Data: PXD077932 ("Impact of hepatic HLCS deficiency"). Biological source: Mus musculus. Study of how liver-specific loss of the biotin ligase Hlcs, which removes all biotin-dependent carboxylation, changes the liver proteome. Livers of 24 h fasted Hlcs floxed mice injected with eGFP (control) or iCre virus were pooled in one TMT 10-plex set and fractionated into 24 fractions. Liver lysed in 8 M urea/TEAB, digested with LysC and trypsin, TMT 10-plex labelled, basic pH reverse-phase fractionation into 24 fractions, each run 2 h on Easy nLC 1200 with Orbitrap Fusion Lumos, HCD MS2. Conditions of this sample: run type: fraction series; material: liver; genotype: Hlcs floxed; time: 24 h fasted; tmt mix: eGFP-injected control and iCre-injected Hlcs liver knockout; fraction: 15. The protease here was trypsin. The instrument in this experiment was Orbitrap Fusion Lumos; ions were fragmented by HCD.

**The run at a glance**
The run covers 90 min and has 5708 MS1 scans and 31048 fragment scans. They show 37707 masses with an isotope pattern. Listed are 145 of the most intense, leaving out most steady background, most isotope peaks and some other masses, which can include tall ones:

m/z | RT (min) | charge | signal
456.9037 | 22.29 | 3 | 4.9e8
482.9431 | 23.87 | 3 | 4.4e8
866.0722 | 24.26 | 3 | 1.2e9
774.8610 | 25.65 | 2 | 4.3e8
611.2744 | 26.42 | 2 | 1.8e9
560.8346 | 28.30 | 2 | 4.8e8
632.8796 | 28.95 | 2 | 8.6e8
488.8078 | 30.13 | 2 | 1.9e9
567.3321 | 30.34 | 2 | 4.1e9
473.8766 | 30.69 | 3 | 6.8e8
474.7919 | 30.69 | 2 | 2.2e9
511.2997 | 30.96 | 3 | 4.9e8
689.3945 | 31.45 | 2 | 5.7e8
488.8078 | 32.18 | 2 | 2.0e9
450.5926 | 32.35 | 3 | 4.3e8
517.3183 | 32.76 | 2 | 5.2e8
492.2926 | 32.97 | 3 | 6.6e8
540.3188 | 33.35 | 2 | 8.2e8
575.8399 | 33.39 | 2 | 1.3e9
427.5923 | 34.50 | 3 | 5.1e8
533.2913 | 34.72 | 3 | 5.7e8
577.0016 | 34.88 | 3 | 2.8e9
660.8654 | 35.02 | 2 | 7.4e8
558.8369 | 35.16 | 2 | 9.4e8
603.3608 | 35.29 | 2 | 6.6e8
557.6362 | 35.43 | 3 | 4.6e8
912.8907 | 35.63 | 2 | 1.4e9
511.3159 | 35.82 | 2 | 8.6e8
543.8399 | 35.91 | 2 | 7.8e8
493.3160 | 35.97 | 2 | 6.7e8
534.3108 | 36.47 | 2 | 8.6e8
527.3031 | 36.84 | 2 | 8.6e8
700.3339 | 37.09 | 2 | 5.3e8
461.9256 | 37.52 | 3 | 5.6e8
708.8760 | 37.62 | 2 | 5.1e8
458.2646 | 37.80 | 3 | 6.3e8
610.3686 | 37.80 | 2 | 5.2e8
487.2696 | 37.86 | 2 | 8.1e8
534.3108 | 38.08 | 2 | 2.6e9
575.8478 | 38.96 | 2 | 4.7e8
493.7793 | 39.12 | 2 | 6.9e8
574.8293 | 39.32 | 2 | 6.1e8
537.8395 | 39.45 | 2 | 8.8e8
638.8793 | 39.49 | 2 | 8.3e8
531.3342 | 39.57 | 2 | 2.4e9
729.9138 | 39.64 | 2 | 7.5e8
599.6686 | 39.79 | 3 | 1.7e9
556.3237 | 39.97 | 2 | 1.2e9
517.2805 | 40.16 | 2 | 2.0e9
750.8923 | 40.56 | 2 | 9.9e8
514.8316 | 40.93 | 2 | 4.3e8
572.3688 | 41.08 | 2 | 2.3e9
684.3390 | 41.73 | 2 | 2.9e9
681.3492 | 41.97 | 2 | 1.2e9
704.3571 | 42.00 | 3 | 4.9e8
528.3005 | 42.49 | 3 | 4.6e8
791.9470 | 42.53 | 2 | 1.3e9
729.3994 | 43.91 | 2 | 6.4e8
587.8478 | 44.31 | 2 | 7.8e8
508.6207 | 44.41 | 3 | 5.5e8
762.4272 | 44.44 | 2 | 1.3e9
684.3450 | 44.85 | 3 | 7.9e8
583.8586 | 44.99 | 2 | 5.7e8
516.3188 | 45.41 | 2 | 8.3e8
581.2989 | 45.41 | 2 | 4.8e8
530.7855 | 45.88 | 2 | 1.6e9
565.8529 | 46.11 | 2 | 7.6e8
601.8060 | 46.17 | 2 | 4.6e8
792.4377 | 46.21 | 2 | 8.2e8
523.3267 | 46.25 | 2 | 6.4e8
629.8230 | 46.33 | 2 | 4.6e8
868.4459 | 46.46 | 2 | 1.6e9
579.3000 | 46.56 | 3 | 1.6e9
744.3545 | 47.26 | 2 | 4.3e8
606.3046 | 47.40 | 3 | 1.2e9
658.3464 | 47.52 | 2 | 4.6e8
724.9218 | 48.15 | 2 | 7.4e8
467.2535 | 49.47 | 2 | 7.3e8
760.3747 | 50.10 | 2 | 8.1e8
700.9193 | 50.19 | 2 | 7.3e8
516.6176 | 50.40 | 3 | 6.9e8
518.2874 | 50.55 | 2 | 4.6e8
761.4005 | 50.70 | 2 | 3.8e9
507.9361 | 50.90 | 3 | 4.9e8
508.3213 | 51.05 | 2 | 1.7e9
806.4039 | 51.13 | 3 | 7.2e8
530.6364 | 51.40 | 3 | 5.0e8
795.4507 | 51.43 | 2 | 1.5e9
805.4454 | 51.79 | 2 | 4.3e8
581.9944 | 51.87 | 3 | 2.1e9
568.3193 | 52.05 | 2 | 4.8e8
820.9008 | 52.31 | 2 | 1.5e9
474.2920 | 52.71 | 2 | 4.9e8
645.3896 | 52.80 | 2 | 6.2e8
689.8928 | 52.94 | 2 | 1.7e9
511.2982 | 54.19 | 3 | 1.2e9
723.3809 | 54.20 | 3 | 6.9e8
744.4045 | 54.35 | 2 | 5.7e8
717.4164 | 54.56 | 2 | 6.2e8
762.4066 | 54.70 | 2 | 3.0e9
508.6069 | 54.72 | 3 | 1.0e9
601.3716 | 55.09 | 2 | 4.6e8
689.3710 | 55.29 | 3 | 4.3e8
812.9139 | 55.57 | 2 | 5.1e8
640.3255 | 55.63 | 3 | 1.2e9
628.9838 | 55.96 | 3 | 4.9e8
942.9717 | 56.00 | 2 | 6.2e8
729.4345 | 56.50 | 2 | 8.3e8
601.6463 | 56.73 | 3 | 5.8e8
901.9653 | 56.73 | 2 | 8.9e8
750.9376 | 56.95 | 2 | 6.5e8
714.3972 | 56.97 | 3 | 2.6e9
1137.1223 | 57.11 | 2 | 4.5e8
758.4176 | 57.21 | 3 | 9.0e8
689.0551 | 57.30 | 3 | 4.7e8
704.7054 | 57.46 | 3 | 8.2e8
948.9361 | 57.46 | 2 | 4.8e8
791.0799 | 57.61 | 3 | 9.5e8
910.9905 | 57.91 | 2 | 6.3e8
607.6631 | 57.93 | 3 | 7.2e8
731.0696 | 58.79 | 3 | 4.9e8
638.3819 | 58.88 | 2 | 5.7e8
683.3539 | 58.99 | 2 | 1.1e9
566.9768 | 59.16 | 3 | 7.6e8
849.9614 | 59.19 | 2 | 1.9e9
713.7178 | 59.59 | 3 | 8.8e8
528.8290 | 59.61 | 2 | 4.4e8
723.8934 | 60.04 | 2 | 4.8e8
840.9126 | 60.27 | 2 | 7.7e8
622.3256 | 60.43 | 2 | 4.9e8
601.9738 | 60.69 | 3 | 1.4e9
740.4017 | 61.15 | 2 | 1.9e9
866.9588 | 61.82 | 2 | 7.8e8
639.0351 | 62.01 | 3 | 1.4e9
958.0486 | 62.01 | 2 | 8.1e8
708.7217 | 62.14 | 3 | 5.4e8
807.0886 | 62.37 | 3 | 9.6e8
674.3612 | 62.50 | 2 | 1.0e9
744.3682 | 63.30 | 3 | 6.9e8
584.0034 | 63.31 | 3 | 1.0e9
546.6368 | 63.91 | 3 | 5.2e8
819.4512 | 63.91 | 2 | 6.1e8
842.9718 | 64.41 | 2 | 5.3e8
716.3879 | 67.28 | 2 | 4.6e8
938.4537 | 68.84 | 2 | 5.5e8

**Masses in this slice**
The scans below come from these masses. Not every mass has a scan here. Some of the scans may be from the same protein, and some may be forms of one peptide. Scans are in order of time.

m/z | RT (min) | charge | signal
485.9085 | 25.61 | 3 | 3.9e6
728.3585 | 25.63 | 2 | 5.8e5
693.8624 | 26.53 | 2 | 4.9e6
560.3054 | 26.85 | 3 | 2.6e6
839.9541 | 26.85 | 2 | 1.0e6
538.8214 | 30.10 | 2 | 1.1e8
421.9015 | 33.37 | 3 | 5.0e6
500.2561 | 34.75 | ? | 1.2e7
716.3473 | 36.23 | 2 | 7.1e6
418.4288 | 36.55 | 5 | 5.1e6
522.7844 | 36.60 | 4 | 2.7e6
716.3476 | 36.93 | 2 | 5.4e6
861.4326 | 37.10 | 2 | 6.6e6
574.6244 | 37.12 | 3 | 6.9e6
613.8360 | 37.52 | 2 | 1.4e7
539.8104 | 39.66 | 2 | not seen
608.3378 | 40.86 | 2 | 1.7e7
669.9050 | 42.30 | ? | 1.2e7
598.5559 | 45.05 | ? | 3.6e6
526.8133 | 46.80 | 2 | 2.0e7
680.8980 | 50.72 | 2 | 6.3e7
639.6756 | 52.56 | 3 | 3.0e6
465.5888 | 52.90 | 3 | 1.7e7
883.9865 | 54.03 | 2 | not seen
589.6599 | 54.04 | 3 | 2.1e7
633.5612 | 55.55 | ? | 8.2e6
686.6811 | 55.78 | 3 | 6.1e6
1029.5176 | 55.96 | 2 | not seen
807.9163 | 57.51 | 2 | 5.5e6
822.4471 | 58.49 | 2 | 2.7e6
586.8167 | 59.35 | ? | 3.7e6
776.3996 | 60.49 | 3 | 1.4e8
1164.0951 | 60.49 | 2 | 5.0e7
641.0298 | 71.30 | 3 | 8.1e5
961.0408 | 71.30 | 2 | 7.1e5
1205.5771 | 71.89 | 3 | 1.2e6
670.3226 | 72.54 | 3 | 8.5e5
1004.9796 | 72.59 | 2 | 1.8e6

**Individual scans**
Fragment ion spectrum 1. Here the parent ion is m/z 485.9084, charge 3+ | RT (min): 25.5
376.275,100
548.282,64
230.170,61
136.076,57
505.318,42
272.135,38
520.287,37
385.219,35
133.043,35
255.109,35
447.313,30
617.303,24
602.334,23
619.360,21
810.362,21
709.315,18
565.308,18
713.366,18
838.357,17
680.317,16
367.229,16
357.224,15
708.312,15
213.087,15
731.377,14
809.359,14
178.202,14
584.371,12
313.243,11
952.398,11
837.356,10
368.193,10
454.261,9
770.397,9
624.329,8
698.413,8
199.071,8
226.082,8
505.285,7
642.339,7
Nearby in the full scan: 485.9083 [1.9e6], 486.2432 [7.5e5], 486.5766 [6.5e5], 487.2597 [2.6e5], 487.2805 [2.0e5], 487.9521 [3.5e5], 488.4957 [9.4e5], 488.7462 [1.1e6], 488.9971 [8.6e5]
Peak identities: y1 +K[TMT6plex] at 376.28, y2 +E at 505.32, y3 +N at 619.36, b2 +DR at 272.14, b3 +L at 385.22, b4 +Y at 548.28, b5 +C[Carbamidomethyl] at 708.31, b6 +E at 837.36, y3-NH3 at 602.33, y4-NH3 at 731.38, b2-NH3 at 255.11, b3-NH3 at 368.19, a3 at 357.22, a4 at 520.29, a5 at 680.32, a6 at 809.36, imm. C(cam) at 133.04, imm. Y at 136.08, whole tag at 230.17
Top candidate: DRLYC[Carbamidomethyl]ENEK[TMT6plex]
Probability correct: 0.99
Source protein: Isoleucine--tRNA ligase, mitochondrial (Iars2, Q8BIJ6)

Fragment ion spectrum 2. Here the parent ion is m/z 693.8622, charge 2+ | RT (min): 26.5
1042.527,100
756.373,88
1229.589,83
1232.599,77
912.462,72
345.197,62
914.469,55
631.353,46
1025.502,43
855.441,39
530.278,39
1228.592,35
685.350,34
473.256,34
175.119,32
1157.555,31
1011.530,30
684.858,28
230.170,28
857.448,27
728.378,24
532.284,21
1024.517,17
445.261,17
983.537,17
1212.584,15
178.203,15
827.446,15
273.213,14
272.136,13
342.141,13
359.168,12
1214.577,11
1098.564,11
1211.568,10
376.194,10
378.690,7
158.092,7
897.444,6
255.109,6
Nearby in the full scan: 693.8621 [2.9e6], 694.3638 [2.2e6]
Peak identities: y1 +R at 175.12, y3 +SN at 376.19, y5 +GV at 532.28, y6 +V at 631.35, y8 +PE at 857.45, y9 +G at 914.47, y10 +Q at 1042.53, b1 +[TMT6plex]-D at 345.20, b2 +Q at 473.26, b3 +G at 530.28, b5 +PE at 756.37, b6 +V at 855.44, b7 +G at 912.46, b8 +V at 1011.53, b9 +S at 1098.56, y1-NH3 at 158.09, y2-NH3 at 272.14, y3-NH3 at 359.17, y9-NH3 at 897.44, y10-H2O at 1024.52, y10-NH3 at 1025.50, a2 at 445.26, a5 at 728.38, a6 at 827.45, a8 at 983.54, precursor-H2O²⁺ at 684.86, precursor-NH3²⁺ at 685.35, whole tag at 230.17
Top candidate: [TMT6plex]-DQGPEVGVSNR
Probability correct: 0.99
Source protein: Sulfate anion transporter 1 (Slc26a1, P58735)

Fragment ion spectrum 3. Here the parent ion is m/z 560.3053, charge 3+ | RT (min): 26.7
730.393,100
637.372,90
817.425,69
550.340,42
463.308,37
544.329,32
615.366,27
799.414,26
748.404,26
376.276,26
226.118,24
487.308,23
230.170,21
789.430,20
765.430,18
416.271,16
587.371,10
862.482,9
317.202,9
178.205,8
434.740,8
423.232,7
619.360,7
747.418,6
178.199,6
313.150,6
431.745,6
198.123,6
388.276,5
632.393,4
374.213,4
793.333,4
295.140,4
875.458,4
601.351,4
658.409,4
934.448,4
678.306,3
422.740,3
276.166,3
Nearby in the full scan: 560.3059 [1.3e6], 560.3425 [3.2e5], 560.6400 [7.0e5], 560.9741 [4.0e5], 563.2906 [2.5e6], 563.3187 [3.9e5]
Peak identities: y1 +K[TMT6plex] at 376.28, y2 +S at 463.31, y3 +S at 550.34, y4 +S at 637.37, y5 +Q at 765.43, y6 +P at 862.48, y6²⁺ at 431.75, b1 +[TMT6plex]-S at 317.20, b2 +V at 416.27, b3 +A at 487.31, b4 +G at 544.33, b5 +A at 615.37, b6 +D at 730.39, b7 +S at 817.43, y4-H2O at 619.36, y5-H2O at 747.42, y5-NH3 at 748.40, y5-H2O²⁺ at 374.21, y6-H2O²⁺ at 422.74, y6-NH3²⁺ at 423.23, b7-H2O at 799.41, a2 at 388.28, a5 at 587.37, a7 at 789.43, int PQ-CO at 198.12, int PQ at 226.12, int SPQ-H2O at 295.14, int SPQ at 313.15, whole tag at 230.17
Top candidate: [TMT6plex]-SVAGADSPQSSSK[TMT6plex]
Probability correct: 0.99
Source protein: Isoleucine--tRNA ligase, mitochondrial (Iars2, Q8BIJ6)

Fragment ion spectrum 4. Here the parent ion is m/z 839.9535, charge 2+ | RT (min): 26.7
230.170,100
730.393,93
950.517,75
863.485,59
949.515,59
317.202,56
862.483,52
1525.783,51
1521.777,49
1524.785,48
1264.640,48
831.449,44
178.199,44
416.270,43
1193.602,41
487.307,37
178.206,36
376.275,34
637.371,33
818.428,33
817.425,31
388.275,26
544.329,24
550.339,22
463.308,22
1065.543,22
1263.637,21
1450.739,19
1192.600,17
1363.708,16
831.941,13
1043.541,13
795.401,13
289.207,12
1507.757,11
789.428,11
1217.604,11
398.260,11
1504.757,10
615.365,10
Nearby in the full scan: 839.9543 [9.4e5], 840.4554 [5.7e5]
Same neutral mass as scan 3, in a different charge state and at about the same time. The peaks in common include scan 3's b5, b6, b7, y1, y2, y3, y4 and y6.
Peak identities: y1 +K[TMT6plex] at 376.28, y2 +S at 463.31, y3 +S at 550.34, y4 +S at 637.37, y6 +PQ at 862.48, y7 +S at 949.52, y10 +GAD at 1192.60, y11 +A at 1263.64, b1 +[TMT6plex]-S at 317.20, b2 +V at 416.27, b3 +A at 487.31, b4 +G at 544.33, b5 +A at 615.37, b6 +D at 730.39, b7 +S at 817.43, b2-H2O at 398.26, a1 at 289.21, a2 at 388.28, a7 at 789.43, whole tag at 230.17
Top candidate: [TMT6plex]-SVAGADSPQSSSK[TMT6plex]
Probability correct: 0.99
Source protein: Isoleucine--tRNA ligase, mitochondrial (Iars2, Q8BIJ6)

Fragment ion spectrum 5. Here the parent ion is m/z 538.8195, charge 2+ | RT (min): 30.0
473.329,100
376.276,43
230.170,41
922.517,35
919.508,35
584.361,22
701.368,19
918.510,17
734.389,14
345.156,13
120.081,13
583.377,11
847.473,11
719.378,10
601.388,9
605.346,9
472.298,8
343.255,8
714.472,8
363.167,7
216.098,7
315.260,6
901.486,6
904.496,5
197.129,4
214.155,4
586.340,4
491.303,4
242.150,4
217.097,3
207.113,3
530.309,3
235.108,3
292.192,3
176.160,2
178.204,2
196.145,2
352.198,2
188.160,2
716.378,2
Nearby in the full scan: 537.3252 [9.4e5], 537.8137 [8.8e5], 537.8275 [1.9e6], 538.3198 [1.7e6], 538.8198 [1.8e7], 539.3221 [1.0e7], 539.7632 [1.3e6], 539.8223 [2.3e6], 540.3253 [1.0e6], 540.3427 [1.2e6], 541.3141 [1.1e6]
Peak identities: y1 +K[TMT6plex] at 376.28, y2 +P at 473.33, y3 +Q at 601.39, y4 +I at 714.47, b2 +FS at 235.11, b3 +Q at 363.17, b6 +IQP at 701.37, y3-H2O at 583.38, y3-NH3 at 584.36, b2-H2O at 217.10, b3-H2O at 345.16, a2 at 207.11, precursor-NH3²⁺ at 530.31, int QI-CO at 214.16, int SQ at 216.10, int QI at 242.15, imm. F at 120.08, whole tag at 230.17
Top candidate: FSQIQPK[TMT6plex]
Probability correct: 0.99
Source protein: Acetoacetyl-CoA synthetase (Aacs, Q9D2R0)

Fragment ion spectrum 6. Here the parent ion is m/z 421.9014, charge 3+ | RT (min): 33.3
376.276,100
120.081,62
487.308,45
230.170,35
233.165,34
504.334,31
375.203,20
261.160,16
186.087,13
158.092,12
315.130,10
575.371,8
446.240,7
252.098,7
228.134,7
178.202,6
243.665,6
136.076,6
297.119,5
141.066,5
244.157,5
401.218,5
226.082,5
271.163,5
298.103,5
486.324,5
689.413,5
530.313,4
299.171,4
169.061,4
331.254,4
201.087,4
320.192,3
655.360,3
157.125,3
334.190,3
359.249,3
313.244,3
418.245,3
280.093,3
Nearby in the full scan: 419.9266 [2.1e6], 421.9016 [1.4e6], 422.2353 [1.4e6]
Peak identities: y1 +K[TMT6plex] at 376.28, y2 +Q at 504.33, y3 +A at 575.37, y4 +N at 689.41, b2 +FL at 261.16, b3 +N at 375.20, b4 +A at 446.24, y1-NH3 at 359.25, y2-H2O at 486.32, y2-NH3 at 487.31, y2-NH3²⁺ at 244.16, y5-NH3²⁺ at 401.22, a2 at 233.17, a4 at 418.25, int NA-CO at 158.09, int NA at 186.09, int AE at 201.09, int LN at 228.13, int NAE-H2O at 297.12, int LNA at 299.17, int NAE at 315.13, imm. F at 120.08, whole tag at 230.17
Top candidate: FLNAENAQK[TMT6plex]
Probability correct: 0.99
Source protein: Ran-specific GTPase-activating protein (Ranbp1, P34022)

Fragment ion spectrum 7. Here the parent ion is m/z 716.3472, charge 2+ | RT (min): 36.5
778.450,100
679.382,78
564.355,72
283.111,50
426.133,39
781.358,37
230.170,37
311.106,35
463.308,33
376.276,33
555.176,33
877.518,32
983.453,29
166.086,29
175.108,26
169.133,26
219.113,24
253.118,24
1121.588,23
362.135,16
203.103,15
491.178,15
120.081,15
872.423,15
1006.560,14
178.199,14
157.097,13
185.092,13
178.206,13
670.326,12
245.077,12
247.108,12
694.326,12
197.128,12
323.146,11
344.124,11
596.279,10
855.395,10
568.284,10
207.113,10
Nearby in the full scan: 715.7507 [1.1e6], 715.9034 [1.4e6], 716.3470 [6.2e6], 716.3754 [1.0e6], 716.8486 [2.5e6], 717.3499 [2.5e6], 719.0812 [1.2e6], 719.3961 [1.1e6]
Peak identities: y1 +K[TMT6plex] at 376.28, y2 +S at 463.31, y3 +T at 564.36, y4 +D at 679.38, y5 +V at 778.45, y6 +V at 877.52, y7 +E at 1006.56, y8 +D at 1121.59, b2 +M[Oxidation]Y at 311.11, b3 +D at 426.13, b4 +E at 555.18, b2-CH4SO at 247.11, b3-CH4SO at 362.14, b4-CH4SO at 491.18, a2 at 283.11, int DE at 245.08, whole tag at 230.17
Top candidate: M[Oxidation]YDEVVDTSK[TMT6plex]
Probability correct: 0.99
Source protein: Acetoacetyl-CoA synthetase (Aacs, Q9D2R0)

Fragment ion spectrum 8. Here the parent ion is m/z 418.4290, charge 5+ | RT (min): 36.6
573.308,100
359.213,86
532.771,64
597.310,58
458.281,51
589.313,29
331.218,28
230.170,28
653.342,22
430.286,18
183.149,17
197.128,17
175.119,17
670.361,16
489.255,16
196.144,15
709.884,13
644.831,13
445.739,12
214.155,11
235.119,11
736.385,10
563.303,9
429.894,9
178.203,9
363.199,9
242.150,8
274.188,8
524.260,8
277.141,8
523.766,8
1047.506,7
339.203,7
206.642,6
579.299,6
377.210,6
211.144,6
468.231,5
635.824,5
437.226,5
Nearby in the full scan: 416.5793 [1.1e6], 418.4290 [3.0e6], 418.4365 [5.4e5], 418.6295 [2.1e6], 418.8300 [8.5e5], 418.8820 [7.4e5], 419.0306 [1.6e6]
Peak identities: y1 +R at 175.12, y3 +TS at 363.20, y5 +PH at 597.31, y6²⁺ +R at 377.21, y7²⁺ +H at 445.74, y8²⁺ +S at 489.26, y9²⁺ +S at 532.77, y10²⁺ +I at 589.31, y11²⁺ +Q at 653.34, y12²⁺ +L at 709.88, b1 +[TMT6plex]-E at 359.21, b2 +V at 458.28, b3 +D at 573.31, b4 +P at 670.36, y5-H2O at 579.30, y6-NH3 at 736.39, y7-NH3²⁺ at 437.23, y9-NH3 at 1047.51, y9-H2O²⁺ at 523.77, y9-NH3²⁺ at 524.26, y11-NH3²⁺ at 644.83, a1 at 331.22, a2 at 430.29, int PL-CO at 183.15, int PL at 211.14, int LQ-CO at 214.16, int PH at 235.12, int LQ at 242.15, int PLQ at 339.20, int SSHR at 468.23, whole tag at 230.17
Top candidate: [TMT6plex]-EVDPLQISSHRPHTSR
Probability correct: 0.99
Source protein: Proteasome inhibitor PI31 subunit (Psmf1, Q8BHL8)

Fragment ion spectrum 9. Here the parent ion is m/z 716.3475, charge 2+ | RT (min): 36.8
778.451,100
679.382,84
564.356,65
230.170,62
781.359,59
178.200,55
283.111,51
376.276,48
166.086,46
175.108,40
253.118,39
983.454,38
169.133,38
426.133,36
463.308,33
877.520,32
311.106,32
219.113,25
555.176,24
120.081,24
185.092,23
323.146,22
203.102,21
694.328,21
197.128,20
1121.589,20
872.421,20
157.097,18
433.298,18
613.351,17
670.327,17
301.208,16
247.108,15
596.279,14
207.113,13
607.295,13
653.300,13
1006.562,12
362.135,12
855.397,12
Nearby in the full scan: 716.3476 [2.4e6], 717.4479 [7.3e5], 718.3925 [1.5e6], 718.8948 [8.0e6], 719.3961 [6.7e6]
The same precursor as scan 7 and at about the same time. Recurring here: scan 7's y1, y2, y3, y4, y5, y6, y7 and y8.
Peak identities: y1 +K[TMT6plex] at 376.28, y2 +S at 463.31, y3 +T at 564.36, y4 +D at 679.38, y5 +V at 778.45, y6 +V at 877.52, y7 +E at 1006.56, y8 +D at 1121.59, b2 +M[Oxidation]Y at 311.11, b3 +D at 426.13, b4 +E at 555.18, b2-CH4SO at 247.11, b3-CH4SO at 362.14, a2 at 283.11, whole tag at 230.17
Top candidate: M[Oxidation]YDEVVDTSK[TMT6plex]
Probability correct: 0.99
Source protein: Acetoacetyl-CoA synthetase (Aacs, Q9D2R0)

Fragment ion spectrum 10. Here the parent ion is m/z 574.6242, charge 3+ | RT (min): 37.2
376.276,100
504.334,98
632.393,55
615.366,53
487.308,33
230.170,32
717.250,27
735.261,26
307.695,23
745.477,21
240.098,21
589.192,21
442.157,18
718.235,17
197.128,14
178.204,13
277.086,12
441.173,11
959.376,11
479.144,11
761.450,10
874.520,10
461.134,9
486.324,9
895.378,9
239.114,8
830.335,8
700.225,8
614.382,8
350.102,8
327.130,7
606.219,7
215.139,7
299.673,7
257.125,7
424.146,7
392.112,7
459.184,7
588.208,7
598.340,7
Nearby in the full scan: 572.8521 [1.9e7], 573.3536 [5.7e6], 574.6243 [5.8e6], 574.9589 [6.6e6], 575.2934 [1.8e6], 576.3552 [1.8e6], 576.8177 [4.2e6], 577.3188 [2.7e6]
Peak identities: y1 +K[TMT6plex] at 376.28, y2 +Q at 504.33, y3 +Q at 632.39, y4 +I at 745.48, y5 +E at 874.52, b2 +QQ at 257.13, b4 +SD at 459.18, b5 +M[Oxidation] at 606.22, b6 +E at 735.26, y2-H2O at 486.32, y2-NH3 at 487.31, y3-H2O at 614.38, y3-NH3 at 615.37, b2-H2O at 239.11, b2-NH3 at 240.10, b3-NH3 at 327.13, b4-H2O at 441.17, b4-NH3 at 442.16, b5-H2O at 588.21, b5-NH3 at 589.19, b6-H2O at 717.25, b6-NH3 at 718.24, b7-H2O at 830.34, b8-H2O at 959.38, int M[Oxidation]E at 277.09, int SDM[Oxidation] at 350.10, int DM[Oxidation]E at 392.11, int SDM[Oxidation]E at 479.14, whole tag at 230.17
Top candidate: QQSDM[Oxidation]ELEIQQK[TMT6plex]
Probability correct: 0.99
Source protein: Isoleucine--tRNA ligase, mitochondrial (Iars2, Q8BIJ6)

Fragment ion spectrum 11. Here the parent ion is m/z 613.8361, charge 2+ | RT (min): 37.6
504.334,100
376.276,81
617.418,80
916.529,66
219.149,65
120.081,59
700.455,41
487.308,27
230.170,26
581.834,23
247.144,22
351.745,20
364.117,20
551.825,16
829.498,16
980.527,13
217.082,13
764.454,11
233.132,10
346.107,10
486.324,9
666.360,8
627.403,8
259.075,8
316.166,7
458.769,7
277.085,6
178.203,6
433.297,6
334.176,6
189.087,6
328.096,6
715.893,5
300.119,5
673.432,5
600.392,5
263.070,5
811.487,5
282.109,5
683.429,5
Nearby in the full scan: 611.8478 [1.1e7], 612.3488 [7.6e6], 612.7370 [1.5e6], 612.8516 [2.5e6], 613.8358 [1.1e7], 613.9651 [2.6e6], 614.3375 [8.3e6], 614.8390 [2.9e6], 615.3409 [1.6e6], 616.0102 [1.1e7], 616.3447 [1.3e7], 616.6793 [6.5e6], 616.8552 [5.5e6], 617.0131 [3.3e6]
Peak identities: y1 +K[TMT6plex] at 376.28, y2 +Q at 504.33, y3 +L at 617.42, y4 +M[Oxidation] at 764.45, y6 +SE at 980.53, b2 +FV at 247.14, b3 +S at 334.18, y2-H2O at 486.32, y2-NH3 at 487.31, y3-NH3 at 600.39, y4-CH4SO at 700.46, y5-CH4SO at 829.50, y6-CH4SO at 916.53, b3-H2O at 316.17, a2 at 219.15, precursor-CH4SO²⁺ at 581.83, int SE-CO at 189.09, int SE at 217.08, int EM[Oxidation]-H2O at 259.08, int EM[Oxidation] at 277.09, int SEM[Oxidation]-H2O at 346.11, int SEM[Oxidation] at 364.12, imm. F at 120.08, whole tag at 230.17
Top candidate: FVSEM[Oxidation]LQK[TMT6plex]
Probability correct: 0.99
Source protein: Guanine deaminase (Gda, Q9R111)

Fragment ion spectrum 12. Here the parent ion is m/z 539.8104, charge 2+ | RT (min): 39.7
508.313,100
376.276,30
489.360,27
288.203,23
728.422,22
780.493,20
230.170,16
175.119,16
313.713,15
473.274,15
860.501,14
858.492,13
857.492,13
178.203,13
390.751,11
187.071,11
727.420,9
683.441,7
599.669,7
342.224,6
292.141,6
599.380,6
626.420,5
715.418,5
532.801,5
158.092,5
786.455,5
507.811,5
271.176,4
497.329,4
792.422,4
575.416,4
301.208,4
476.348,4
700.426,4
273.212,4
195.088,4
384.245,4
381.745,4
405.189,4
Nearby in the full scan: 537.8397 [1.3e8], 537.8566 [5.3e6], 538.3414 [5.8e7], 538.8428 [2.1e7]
Peak identities: y1 +R at 175.12, y2 +L at 288.20, b1 +[TMT6plex]-A at 301.21, y1-NH3 at 158.09, y2-NH3 at 271.18, b2-CH4SO at 384.25, b3-CH4SO at 497.33, b5-CH4SO at 727.42, a1 at 273.21, precursor-CH4SO²⁺ at 507.81, whole tag at 230.17
Top candidate: [TMT6plex]-AM[Oxidation]LTELR
Probability correct: 0.80
Alternatives: [TMT6plex]-SMTLEIR (0.10)
Source protein: N-acylneuraminate-9-phosphatase (Nanp, Q9CPT3), if the peptide is right

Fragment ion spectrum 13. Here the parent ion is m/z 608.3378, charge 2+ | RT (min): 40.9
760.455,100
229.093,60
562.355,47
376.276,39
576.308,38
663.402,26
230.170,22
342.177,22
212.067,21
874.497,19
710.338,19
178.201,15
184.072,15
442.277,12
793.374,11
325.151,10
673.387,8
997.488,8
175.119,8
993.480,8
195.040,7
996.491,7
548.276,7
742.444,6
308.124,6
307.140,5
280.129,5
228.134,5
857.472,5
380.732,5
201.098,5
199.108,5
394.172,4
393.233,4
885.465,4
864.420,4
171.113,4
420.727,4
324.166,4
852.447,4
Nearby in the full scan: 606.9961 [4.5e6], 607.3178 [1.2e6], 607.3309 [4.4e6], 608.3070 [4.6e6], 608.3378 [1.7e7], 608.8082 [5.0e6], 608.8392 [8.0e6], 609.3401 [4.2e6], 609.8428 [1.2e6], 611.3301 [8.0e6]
Peak identities: y1 +K[TMT6plex] at 376.28, y2 +W at 562.36, y3 +T at 663.40, y4 +P at 760.46, y4²⁺ at 380.73, y5 +N at 874.50, b2 +NN at 229.09, b3 +L at 342.18, y4-H2O at 742.44, y5-NH3 at 857.47, b2-NH3 at 212.07, b3-H2O at 324.17, b3-NH3 at 325.15, a2 at 201.10, int PT-CO at 171.11, int PT at 199.11, int NL at 228.13, whole tag at 230.17
Top candidate: NNLNPTWK[TMT6plex]
Probability correct: 0.99
Source protein: Copine-1 (Cpne1, Q8C166)

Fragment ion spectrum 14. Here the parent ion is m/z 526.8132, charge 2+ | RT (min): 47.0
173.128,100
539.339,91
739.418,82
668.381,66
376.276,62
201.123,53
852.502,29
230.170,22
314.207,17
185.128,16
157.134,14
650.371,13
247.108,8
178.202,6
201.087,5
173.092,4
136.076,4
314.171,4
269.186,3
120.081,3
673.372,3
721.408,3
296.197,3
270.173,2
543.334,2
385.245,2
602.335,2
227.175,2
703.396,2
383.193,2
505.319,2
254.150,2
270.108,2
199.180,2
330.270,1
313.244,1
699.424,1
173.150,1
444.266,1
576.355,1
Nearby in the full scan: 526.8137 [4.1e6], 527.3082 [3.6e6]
Peak identities: y1 +K[TMT6plex] at 376.28, y2 +Y at 539.34, y3 +E at 668.38, y4 +A at 739.42, y5 +L at 852.50, b2 +SI at 201.12, b3 +L at 314.21, b4 +A at 385.25, y3-H2O at 650.37, y4-H2O at 721.41, b3-H2O at 296.20, a2 at 173.13, int LA-CO at 157.13, int AE-CO at 173.09, int LA at 185.13, int IL-CO at 199.18, int AE at 201.09, int IL at 227.18, int LAE at 314.17, imm. Y at 136.08, whole tag at 230.17
Top candidate: SILAEYK[TMT6plex]
Probability correct: 0.98
Source protein: Developmentally-regulated GTP-binding protein 1 (Drg1, P32233)

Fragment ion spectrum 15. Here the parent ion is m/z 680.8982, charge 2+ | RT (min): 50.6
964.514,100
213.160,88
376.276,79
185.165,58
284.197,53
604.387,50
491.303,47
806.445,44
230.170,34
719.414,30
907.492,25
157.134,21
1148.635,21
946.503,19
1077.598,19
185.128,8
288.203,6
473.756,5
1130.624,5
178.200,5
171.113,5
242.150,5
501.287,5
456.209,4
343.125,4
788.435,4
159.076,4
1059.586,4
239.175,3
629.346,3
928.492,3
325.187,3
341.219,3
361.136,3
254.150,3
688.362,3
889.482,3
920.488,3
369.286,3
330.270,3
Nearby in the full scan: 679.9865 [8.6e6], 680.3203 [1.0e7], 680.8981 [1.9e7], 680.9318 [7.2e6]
Peak identities: y1 +K[TMT6plex] at 376.28, y2 +D at 491.30, y3 +L at 604.39, y4 +D at 719.41, y5 +S at 806.45, y6 +T at 907.49, y7 +G at 964.51, y8 +I at 1077.60, y9 +A at 1148.64, b2 +IV at 213.16, b3 +A at 284.20, y5-H2O at 788.44, y6-H2O at 889.48, y7-H2O at 946.50, y7-H2O²⁺ at 473.76, y8-H2O at 1059.59, y9-H2O at 1130.62, a2 at 185.17, int AI-CO at 157.13, int GT at 159.08, int VA at 171.11, int AI at 185.13, int AIG at 242.15, int VAIG at 341.22, int GTSD at 361.14, whole tag at 230.17
Top candidate: IVAIGTSDLDK[TMT6plex]
Probability correct: 0.99
Source protein: Glutamate--cysteine ligase regulatory subunit (Gclm, O09172)

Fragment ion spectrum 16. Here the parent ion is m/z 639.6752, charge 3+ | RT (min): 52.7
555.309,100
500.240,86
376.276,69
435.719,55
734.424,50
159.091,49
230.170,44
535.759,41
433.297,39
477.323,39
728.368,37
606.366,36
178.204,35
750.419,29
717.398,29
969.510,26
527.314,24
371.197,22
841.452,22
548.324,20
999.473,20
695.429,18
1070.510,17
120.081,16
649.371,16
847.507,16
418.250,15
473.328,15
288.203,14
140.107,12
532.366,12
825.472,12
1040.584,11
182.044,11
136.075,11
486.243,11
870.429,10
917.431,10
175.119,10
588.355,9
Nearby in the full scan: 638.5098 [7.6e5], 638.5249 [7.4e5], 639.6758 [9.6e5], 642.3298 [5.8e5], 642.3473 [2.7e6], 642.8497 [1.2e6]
Peak identities: y1 +K[TMT6plex] at 376.28, y2 +T at 477.32, y3 +E at 606.37, y4 +Q at 734.42, y5 +I at 847.51, b2 +[TMT6plex]-TS at 418.25, b3 +H at 555.31, b4²⁺ +W at 371.20, b5 +E at 870.43, b5²⁺ at 435.72, b6 +E at 999.47, b6²⁺ at 500.24, b7 +A at 1070.51, b7²⁺ at 535.76, y3-H2O at 588.36, y4-NH3 at 717.40, a3 at 527.31, imm. W at 159.09, whole tag at 230.17
Top candidate: [TMT6plex]-TSHWEEAIQETK[TMT6plex]
Probability correct: 0.99
Source protein: N-acylneuraminate-9-phosphatase (Nanp, Q9CPT3)

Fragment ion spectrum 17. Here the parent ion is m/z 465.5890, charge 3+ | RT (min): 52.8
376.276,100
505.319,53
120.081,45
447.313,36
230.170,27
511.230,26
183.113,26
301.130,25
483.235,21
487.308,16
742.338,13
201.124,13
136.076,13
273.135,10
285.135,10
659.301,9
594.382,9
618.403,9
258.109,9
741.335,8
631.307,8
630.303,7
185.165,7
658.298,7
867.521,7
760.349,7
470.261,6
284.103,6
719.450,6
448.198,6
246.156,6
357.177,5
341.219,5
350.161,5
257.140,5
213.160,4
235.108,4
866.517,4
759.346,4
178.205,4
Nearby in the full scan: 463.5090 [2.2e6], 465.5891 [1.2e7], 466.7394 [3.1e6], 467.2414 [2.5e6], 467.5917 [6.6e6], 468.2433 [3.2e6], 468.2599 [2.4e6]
Peak identities: y1 +K[TMT6plex] at 376.28, y2 +E at 505.32, y3 +L at 618.40, y4 +T at 719.45, y5 +F at 866.52, y2-H2O at 487.31, b4-H2O at 511.23, b5-H2O at 658.30, b6-H2O at 759.35, a2 at 201.12, int HF-CO at 257.14, int YH-CO at 273.14, int HF at 285.14, int YH at 301.13, int YHF at 448.20, imm. F at 120.08, imm. Y at 136.08, whole tag at 230.17
Top candidate: EVYHFTLEK[TMT6plex]
Probability correct: 0.99
Source protein: COP9 signalosome complex subunit 4 (Cops4, O88544)

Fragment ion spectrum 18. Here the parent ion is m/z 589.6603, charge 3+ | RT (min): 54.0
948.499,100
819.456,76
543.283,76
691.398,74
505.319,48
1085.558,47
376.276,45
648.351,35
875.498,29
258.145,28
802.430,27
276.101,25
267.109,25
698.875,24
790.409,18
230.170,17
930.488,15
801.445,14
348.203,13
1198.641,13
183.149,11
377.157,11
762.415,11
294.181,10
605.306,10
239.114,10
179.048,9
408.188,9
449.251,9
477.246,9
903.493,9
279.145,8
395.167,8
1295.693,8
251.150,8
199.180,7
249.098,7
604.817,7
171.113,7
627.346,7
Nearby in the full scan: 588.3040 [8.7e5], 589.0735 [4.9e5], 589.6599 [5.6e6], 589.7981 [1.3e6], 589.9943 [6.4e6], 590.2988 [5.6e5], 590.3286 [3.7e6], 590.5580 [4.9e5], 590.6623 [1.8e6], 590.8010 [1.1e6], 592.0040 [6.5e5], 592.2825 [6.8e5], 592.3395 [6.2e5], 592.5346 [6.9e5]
Peak identities: y1 +K[TMT6plex] at 376.28, y2 +E at 505.32, y3 +W at 691.40, y6 +HEQ at 1085.56, y6²⁺ at 543.28, y7 +I at 1198.64, y8 +P at 1295.69, y8²⁺ at 648.35, y9²⁺ +T at 698.88, b3 +SGI at 258.15, y4-H2O at 801.45, y4-NH3 at 802.43, int GI at 171.11, int HE-CO at 239.11, int HE-H2O at 249.10, int IH at 251.15, int HE at 267.11, int PIH at 348.20, int HEQ-H2O at 377.16, int HEQ at 395.17, int TPIH at 449.25, int PIHE at 477.25, int PIHEQ at 605.31, whole tag at 230.17
Top candidate: SGIITPIHEQWEK[TMT6plex]
Probability correct: 0.99
Source protein: Proteasome inhibitor PI31 subunit (Psmf1, Q8BHL8)

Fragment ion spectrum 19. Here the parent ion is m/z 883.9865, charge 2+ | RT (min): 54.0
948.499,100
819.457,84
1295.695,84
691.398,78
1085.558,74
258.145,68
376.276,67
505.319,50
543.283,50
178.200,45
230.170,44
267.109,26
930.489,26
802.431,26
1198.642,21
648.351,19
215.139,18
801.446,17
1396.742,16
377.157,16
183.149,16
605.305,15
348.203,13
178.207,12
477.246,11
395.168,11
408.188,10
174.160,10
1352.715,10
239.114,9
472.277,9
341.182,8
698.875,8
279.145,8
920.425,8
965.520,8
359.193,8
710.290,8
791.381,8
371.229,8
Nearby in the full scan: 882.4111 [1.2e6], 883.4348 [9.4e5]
The same neutral mass as scan 18, at another charge and at about the same time. The peaks in common include scan 18's y2, y3, y6, y6²⁺, y7, y8, y8²⁺ and y9²⁺.
Peak identities: y1 +K[TMT6plex] at 376.28, y2 +E at 505.32, y3 +W at 691.40, y6 +HEQ at 1085.56, y6²⁺ at 543.28, y7 +I at 1198.64, y8 +P at 1295.70, y8²⁺ at 648.35, y9 +T at 1396.74, y9²⁺ at 698.88, b3 +SGI at 258.15, b4 +I at 371.23, b5 +T at 472.28, y4-H2O at 801.45, y4-NH3 at 802.43, int IT at 215.14, int HE-CO at 239.11, int HE at 267.11, int PIH at 348.20, int HEQ-H2O at 377.16, int HEQ at 395.17, int PIHE at 477.25, int PIHEQ at 605.31, int PIHEQW at 791.38, whole tag at 230.17
Top candidate: SGIITPIHEQWEK[TMT6plex]
Probability correct: 0.99
Source protein: Proteasome inhibitor PI31 subunit (Psmf1, Q8BHL8)

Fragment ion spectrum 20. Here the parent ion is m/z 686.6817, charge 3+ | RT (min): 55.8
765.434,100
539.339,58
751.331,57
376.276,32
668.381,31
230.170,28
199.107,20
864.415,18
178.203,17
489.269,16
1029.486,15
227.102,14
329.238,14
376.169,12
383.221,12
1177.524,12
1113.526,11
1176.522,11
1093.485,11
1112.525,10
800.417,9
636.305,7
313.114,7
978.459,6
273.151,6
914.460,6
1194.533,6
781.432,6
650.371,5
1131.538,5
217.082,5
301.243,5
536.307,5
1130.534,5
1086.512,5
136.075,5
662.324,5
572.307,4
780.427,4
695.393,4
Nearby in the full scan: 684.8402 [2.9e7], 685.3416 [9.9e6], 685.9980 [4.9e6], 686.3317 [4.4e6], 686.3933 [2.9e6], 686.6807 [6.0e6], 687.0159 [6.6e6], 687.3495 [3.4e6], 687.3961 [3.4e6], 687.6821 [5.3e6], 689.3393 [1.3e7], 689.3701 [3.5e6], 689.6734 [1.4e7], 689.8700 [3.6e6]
Peak identities: y1 +K[TMT6plex] at 376.28, y2 +Y at 539.34, y3 +E at 668.38, y4 +P at 765.43, y4²⁺ at 383.22, b1 +[TMT6plex]-V at 329.24, b2 +C[Carbamidomethyl] at 489.27, b3 +M[Oxidation] at 636.31, b4 +D at 751.33, b5 +L at 864.42, b6 +N at 978.46, b7 +D at 1093.49, b8 +T at 1194.53, y3-H2O at 650.37, b3-CH4SO at 572.31, b5-CH4SO at 800.42, b6-CH4SO at 914.46, b7-CH4SO at 1029.49, b8-CH4SO at 1130.53, b8-H2O at 1176.52, a1 at 301.24, int PE-CO at 199.11, int DT at 217.08, int PE at 227.10, imm. Y at 136.08, whole tag at 230.17, b8-CH4SO 13C at 1131.54, b8-H2O 13C at 1177.52
Top candidate: [TMT6plex]-VC[Carbamidomethyl]M[Oxidation]DLNDTVPEYK[TMT6plex]
Probability correct: 0.99
Source protein: Guanine deaminase (Gda, Q9R111)

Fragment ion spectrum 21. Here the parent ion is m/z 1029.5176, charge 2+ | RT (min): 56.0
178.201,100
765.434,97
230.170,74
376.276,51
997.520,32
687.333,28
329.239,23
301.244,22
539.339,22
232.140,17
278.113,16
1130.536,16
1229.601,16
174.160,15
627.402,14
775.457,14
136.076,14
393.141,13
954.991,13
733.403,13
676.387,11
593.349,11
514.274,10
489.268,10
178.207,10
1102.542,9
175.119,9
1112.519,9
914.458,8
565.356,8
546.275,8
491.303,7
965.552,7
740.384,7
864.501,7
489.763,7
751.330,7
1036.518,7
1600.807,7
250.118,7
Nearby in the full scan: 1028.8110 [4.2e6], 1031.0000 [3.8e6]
Same neutral mass as scan 20, in a different charge state and at about the same time. Shared peaks include scan 20's b1, b2, b4, y1, y2 and y4.
Peak identities: y1 +K[TMT6plex] at 376.28, y2 +Y at 539.34, y4 +PE at 765.43, y5 +V at 864.50, y6 +T at 965.55, b1 +[TMT6plex]-V at 329.24, b2 +C[Carbamidomethyl] at 489.27, b4 +M[Oxidation]D at 751.33, b4-CH4SO at 687.33, b6-CH4SO at 914.46, b8-CH4SO at 1130.54, b9-CH4SO at 1229.60, a1 at 301.24, precursor-CH4SO²⁺ at 997.52, imm. Y at 136.08, whole tag at 230.17
Top candidate: [TMT6plex]-VC[Carbamidomethyl]M[Oxidation]DLNDTVPEYK[TMT6plex]
Probability correct: 0.99
Source protein: Guanine deaminase (Gda, Q9R111)

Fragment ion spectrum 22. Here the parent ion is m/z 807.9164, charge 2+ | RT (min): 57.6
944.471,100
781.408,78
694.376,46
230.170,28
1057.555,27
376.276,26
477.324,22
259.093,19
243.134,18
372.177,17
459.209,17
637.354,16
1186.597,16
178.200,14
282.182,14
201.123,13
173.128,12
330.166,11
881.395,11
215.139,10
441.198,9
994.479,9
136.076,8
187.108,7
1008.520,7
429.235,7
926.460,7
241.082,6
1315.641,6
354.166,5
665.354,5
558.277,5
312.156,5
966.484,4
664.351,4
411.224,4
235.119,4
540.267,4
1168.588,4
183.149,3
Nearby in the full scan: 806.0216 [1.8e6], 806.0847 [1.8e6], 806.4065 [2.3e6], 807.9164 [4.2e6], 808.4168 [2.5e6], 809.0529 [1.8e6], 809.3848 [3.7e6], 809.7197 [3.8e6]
Peak identities: y1 +K[TMT6plex] at 376.28, y2 +T at 477.32, y3 +C[Carbamidomethyl] at 637.35, y4 +G at 694.38, y5 +S at 781.41, y6 +Y at 944.47, y7 +I at 1057.56, y8 +E at 1186.60, y9 +E at 1315.64, b2 +VS at 187.11, b4 +LE at 429.24, b5 +E at 558.28, y6-H2O at 926.46, y8-H2O at 1168.59, b3-H2O at 282.18, b4-H2O at 411.22, b5-H2O at 540.27, int SL-CO at 173.13, int SL at 201.12, int LE-CO at 215.14, int EE-H2O at 241.08, int LE at 243.13, int EE at 259.09, int SLE-H2O at 312.16, int SLE at 330.17, int LEE-H2O at 354.17, int LEE at 372.18, int SLEE at 459.21, imm. Y at 136.08, whole tag at 230.17
Top candidate: VSLEEIYSGC[Carbamidomethyl]TK[TMT6plex]
Probability correct: 0.99
Source protein: DnaJ homolog subfamily B member 4 (Dnajb4, Q9D832) (or a close relative)

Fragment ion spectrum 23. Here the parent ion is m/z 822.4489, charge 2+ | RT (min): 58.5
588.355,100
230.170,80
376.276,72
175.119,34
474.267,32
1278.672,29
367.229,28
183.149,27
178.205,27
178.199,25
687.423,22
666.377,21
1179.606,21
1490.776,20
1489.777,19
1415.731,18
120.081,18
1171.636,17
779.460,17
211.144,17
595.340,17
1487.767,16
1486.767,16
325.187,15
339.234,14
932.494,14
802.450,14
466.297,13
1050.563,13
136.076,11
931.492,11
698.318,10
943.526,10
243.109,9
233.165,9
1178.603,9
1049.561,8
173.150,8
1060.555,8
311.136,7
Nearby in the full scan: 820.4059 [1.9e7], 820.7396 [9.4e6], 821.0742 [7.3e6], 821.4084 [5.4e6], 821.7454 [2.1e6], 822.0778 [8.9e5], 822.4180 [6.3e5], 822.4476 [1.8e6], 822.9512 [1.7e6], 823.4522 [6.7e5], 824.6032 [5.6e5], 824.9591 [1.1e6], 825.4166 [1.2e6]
Peak identities: y1 +R at 175.12, y4 +IAD at 474.27, y9 at 1049.56, y10 +E at 1178.60, b1 +[TMT6plex]-H at 367.23, b2 +V at 466.30, b3 +E at 595.34, b4 +A at 666.38, b5 +I at 779.46, a1 at 339.23, imm. Y at 136.08, whole tag at 230.17
Top candidate: [TMT6plex]-HVEAIYIDIADR
Probability correct: 0.99
Source protein: Phosphatidylinositol transfer protein alpha isoform (Pitpna, P53810)

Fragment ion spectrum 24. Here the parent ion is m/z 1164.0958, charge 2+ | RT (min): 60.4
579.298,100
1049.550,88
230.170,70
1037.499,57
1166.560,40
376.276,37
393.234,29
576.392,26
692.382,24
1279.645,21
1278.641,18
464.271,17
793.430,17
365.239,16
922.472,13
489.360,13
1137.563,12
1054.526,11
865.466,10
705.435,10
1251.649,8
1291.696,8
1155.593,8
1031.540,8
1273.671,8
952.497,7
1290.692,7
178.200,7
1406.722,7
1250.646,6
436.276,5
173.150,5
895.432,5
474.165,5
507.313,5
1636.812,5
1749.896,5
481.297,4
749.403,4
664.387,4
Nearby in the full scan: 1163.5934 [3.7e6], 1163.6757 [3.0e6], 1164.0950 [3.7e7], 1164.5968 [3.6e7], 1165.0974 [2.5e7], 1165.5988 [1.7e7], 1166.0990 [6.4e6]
Peak identities: y1 +K[TMT6plex] at 376.28, y2 +L at 489.36, y3 +S at 576.39, y4 +E at 705.44, y5 +C[Carbamidomethyl] at 865.47, y6 +S at 952.50, y7 +P at 1049.55, y9 +QL at 1290.69, b1 +[TMT6plex]-Y at 393.23, b2 +A at 464.27, b3 +D at 579.30, b4 +L at 692.38, b5 +T at 793.43, b6 +E at 922.47, b7 +D at 1037.50, b9 +QL at 1278.64, y7-H2O at 1031.54, y9-NH3 at 1273.67, a1 at 365.24, a2 at 436.28, a4 at 664.39, a9 at 1250.65, precursor-NH3²⁺ at 1155.59, int PSC[Carbamidomethyl]E at 474.17, whole tag at 230.17, a9 13C at 1251.65, b9 13C at 1279.65, y9 13C at 1291.70
Top candidate: [TMT6plex]-YADLTEDQLPSC[Carbamidomethyl]ESLK[TMT6plex]
Probability correct: 0.99
Source protein: Phosphoglycerate mutase 1 (Pgam1, Q9DBJ1)

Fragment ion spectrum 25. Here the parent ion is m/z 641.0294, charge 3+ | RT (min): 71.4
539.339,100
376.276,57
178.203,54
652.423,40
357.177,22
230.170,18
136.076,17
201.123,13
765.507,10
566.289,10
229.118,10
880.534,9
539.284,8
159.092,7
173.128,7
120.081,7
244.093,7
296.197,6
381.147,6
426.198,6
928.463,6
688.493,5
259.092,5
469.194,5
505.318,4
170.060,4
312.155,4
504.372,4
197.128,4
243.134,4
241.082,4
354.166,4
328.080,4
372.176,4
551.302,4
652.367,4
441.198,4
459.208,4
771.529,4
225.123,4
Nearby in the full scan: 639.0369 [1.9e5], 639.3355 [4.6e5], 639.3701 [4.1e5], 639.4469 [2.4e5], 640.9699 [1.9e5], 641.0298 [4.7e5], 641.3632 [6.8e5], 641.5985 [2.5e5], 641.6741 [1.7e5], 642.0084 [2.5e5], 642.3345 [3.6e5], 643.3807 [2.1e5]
Peak identities: y1 +K[TMT6plex] at 376.28, y2 +Y at 539.34, y3 +I at 652.42, y4 +I at 765.51, y5 +D at 880.53, b2 +ID at 229.12, b3 +Q at 357.18, b8 at 928.46, b5-H2O at 539.28, b6-H2O at 652.37, a2 at 201.12, int IE-H2O at 225.12, int EE-H2O at 241.08, int IE at 243.13, int DQ at 244.09, int EE at 259.09, int IEE-H2O at 354.17, int IEE at 372.18, int SIEE at 459.21, imm. Y at 136.08, whole tag at 230.17
Top candidate: IDQISIEELDIIYK[TMT6plex]
Probability correct: 0.99
Source protein: Developmentally-regulated GTP-binding protein 1 (Drg1, P32233)

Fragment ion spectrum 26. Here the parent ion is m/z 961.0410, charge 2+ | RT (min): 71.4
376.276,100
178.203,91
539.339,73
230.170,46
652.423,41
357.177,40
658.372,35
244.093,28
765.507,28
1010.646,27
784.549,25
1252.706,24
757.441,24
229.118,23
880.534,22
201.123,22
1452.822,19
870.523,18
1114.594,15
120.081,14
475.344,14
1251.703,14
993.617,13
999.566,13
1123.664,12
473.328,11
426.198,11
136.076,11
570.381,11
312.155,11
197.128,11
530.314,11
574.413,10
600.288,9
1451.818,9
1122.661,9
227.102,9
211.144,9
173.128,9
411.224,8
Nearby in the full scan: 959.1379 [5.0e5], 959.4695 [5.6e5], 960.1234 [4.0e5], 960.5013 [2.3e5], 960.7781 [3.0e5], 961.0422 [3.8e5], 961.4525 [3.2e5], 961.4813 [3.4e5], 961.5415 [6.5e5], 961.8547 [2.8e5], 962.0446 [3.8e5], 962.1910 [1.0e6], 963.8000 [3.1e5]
The same neutral mass as scan 25, at another charge and at about the same time. Recurring here: that scan's b2, b3, y1, y2, y3, y4 and y5.
Peak identities: y1 +K[TMT6plex] at 376.28, y2 +Y at 539.34, y3 +I at 652.42, y4 +I at 765.51, y5 +D at 880.53, y6 +L at 993.62, y7 +E at 1122.66, y8 +E at 1251.70, y10 +SI at 1451.82, b2 +ID at 229.12, b3 +Q at 357.18, a2 at 201.12, int DQ at 244.09, imm. Y at 136.08, whole tag at 230.17, y7 13C at 1123.66
Top candidate: IDQISIEELDIIYK[TMT6plex]
Probability correct: 0.99
Source protein: Developmentally-regulated GTP-binding protein 1 (Drg1, P32233)

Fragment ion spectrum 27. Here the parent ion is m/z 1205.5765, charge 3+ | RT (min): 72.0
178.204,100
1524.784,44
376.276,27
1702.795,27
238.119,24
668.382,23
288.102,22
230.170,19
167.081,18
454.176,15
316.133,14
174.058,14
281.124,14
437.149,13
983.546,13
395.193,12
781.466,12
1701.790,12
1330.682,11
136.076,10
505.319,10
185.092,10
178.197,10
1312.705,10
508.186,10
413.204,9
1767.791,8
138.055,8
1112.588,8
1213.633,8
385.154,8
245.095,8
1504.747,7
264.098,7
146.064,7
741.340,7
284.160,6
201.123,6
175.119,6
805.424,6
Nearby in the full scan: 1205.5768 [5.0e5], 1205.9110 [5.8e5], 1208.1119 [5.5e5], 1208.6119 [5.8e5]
Peak identities: nothing assigned
Top candidate: unassigned

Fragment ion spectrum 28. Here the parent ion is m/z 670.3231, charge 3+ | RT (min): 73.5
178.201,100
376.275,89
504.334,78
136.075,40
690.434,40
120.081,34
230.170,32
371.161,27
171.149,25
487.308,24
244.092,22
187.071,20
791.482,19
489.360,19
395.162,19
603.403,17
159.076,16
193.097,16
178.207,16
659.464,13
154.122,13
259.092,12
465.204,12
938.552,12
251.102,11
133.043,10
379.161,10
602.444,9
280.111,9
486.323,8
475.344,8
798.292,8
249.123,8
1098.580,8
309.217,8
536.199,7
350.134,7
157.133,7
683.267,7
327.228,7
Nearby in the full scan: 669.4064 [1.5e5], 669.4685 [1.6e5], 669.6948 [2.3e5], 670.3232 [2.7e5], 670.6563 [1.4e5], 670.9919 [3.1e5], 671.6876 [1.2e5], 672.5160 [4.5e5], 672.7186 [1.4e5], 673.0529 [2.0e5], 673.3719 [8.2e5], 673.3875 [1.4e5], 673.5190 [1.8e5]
Peak identities: y1 +K[TMT6plex] at 376.28, y2 +Q at 504.33, y3 +V at 603.40, y4 +S at 690.43, y5 +T at 791.48, y6 +F at 938.55, y7 +C[Carbamidomethyl] at 1098.58, b2 +DA at 187.07, b3 +G at 244.09, b5 +YE at 536.20, b6 +F at 683.27, b7 +D at 798.29, y2-H2O at 486.32, y2-NH3 at 487.31, a2 at 159.08, int FT at 249.12, int GYE at 350.13, imm. F at 120.08, imm. C(cam) at 133.04, imm. Y at 136.08, whole tag at 230.17
Top candidate: DAGYEFDIC[Carbamidomethyl]FTSVQK[TMT6plex]
Probability correct: 0.99
Source protein: Phosphoglycerate mutase 1 (Pgam1, Q9DBJ1)

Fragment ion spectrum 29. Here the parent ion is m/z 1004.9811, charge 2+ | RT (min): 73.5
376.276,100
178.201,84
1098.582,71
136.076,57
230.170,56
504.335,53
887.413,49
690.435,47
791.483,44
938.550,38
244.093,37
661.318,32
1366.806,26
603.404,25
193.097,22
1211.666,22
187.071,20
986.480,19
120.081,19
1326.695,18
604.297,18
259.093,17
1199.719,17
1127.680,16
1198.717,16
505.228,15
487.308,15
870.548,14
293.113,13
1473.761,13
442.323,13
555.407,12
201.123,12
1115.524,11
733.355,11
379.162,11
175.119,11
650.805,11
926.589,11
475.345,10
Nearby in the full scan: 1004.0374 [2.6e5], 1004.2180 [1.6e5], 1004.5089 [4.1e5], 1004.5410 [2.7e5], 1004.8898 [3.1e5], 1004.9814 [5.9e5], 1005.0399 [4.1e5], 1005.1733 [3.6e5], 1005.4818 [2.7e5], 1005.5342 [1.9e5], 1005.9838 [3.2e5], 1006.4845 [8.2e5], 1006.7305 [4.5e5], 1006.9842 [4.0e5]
Same neutral mass as scan 28, in a different charge state and at about the same time. Recurring here: scan 28's b3, y1, y2, y3, y4, y5, y6 and y7.
Peak identities: y1 +K[TMT6plex] at 376.28, y2 +Q at 504.34, y3 +V at 603.40, y4 +S at 690.44, y5 +T at 791.48, y6 +F at 938.55, y7 +C[Carbamidomethyl] at 1098.58, y8 +I at 1211.67, y9 +D at 1326.70, y10 +F at 1473.76, b2 +DA at 187.07, b3 +G at 244.09, y2-NH3 at 487.31, int YE at 293.11, int EFDI at 505.23, imm. F at 120.08, imm. Y at 136.08, whole tag at 230.17
Top candidate: DAGYEFDIC[Carbamidomethyl]FTSVQK[TMT6plex]
Probability correct: 0.99
Source protein: Phosphoglycerate mutase 1 (Pgam1, Q9DBJ1)

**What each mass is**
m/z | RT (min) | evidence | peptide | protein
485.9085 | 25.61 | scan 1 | DRLYC[Carbamidomethyl]ENEK[TMT6plex] | Iars2
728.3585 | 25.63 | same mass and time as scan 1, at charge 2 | DRLYC[Carbamidomethyl]ENEK[TMT6plex] | Iars2
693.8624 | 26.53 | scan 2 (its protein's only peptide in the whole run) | [TMT6plex]-DQGPEVGVSNR | Slc26a1 (rests on one peptide)
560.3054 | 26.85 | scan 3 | [TMT6plex]-SVAGADSPQSSSK[TMT6plex] | Iars2
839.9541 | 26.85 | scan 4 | [TMT6plex]-SVAGADSPQSSSK[TMT6plex] | Iars2
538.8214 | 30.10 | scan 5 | FSQIQPK[TMT6plex] | Aacs
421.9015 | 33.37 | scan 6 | FLNAENAQK[TMT6plex] | Ranbp1
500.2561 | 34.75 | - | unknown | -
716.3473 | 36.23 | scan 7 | M[Oxidation]YDEVVDTSK[TMT6plex] | Aacs
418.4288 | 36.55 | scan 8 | [TMT6plex]-EVDPLQISSHRPHTSR | Psmf1
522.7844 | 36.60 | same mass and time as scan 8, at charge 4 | [TMT6plex]-EVDPLQISSHRPHTSR | Psmf1
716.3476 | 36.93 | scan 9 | M[Oxidation]YDEVVDTSK[TMT6plex] | Aacs
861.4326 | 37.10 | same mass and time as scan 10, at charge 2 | QQSDM[Oxidation]ELEIQQK[TMT6plex] | Iars2
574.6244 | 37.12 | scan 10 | QQSDM[Oxidation]ELEIQQK[TMT6plex] | Iars2
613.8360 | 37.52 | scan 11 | FVSEM[Oxidation]LQK[TMT6plex] | Gda
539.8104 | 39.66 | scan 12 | [TMT6plex]-AM[Oxidation]LTELR (uncertain) | Nanp, if the peptide is right
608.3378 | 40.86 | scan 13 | NNLNPTWK[TMT6plex] | Cpne1
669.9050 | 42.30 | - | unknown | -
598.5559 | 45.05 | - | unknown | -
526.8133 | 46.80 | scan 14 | SILAEYK[TMT6plex] | Drg1
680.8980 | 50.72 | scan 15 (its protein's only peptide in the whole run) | IVAIGTSDLDK[TMT6plex] | Gclm (rests on one peptide)
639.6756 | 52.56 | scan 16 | [TMT6plex]-TSHWEEAIQETK[TMT6plex] | Nanp
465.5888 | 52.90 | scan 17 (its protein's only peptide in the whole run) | EVYHFTLEK[TMT6plex] | Cops4 (rests on one peptide)
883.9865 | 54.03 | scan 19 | SGIITPIHEQWEK[TMT6plex] | Psmf1
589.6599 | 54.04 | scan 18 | SGIITPIHEQWEK[TMT6plex] | Psmf1
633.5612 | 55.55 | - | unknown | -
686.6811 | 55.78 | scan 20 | [TMT6plex]-VC[Carbamidomethyl]M[Oxidation]DLNDTVPEYK[TMT6plex] | Gda
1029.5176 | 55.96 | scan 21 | [TMT6plex]-VC[Carbamidomethyl]M[Oxidation]DLNDTVPEYK[TMT6plex] | Gda
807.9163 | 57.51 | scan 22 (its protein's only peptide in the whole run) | VSLEEIYSGC[Carbamidomethyl]TK[TMT6plex] | Dnajb4 (or a close relative) (rests on one peptide)
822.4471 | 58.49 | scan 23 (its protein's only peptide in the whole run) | [TMT6plex]-HVEAIYIDIADR | Pitpna (rests on one peptide)
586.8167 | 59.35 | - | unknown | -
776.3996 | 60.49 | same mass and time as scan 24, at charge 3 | [TMT6plex]-YADLTEDQLPSC[Carbamidomethyl]ESLK[TMT6plex] | Pgam1
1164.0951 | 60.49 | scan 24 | [TMT6plex]-YADLTEDQLPSC[Carbamidomethyl]ESLK[TMT6plex] | Pgam1
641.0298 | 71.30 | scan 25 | IDQISIEELDIIYK[TMT6plex] | Drg1
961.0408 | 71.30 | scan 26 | IDQISIEELDIIYK[TMT6plex] | Drg1
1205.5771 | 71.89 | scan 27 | unknown | -
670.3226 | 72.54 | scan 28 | DAGYEFDIC[Carbamidomethyl]FTSVQK[TMT6plex] | Pgam1
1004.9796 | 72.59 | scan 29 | DAGYEFDIC[Carbamidomethyl]FTSVQK[TMT6plex] | Pgam1

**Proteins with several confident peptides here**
- Scans 1, 3, 4 and 10: 3 peptides of Isoleucine--tRNA ligase, mitochondrial (Iars2, Q8BIJ6). These scans cover residues 44-56, 79-90 and 804-812 of its 1012 residues.
- Scans 5, 7 and 9: 2 peptides of Acetoacetyl-CoA synthetase (Aacs, Q9D2R0). These scans cover residues 76-85 and 196-202 of its 672 residues.
- Scans 8, 18 and 19: 2 peptides of Proteasome inhibitor PI31 subunit (Psmf1, Q8BHL8). These scans cover residues 136-148 and 165-180 of its 271 residues.
- Scans 11, 20 and 21: 2 peptides of Guanine deaminase (Gda, Q9R111). These scans cover residues 169-181 and 194-201 of its 454 residues.
- Scans 14, 25 and 26: 2 peptides of Developmentally-regulated GTP-binding protein 1 (Drg1, P32233). These scans cover residues 207-213 and 250-263 of its 367 residues.
- Scans 24, 28 and 29: 2 peptides of Phosphoglycerate mutase 1 (Pgam1, Q9DBJ1). These scans cover residues 47-61 and 142-157 of its 254 residues.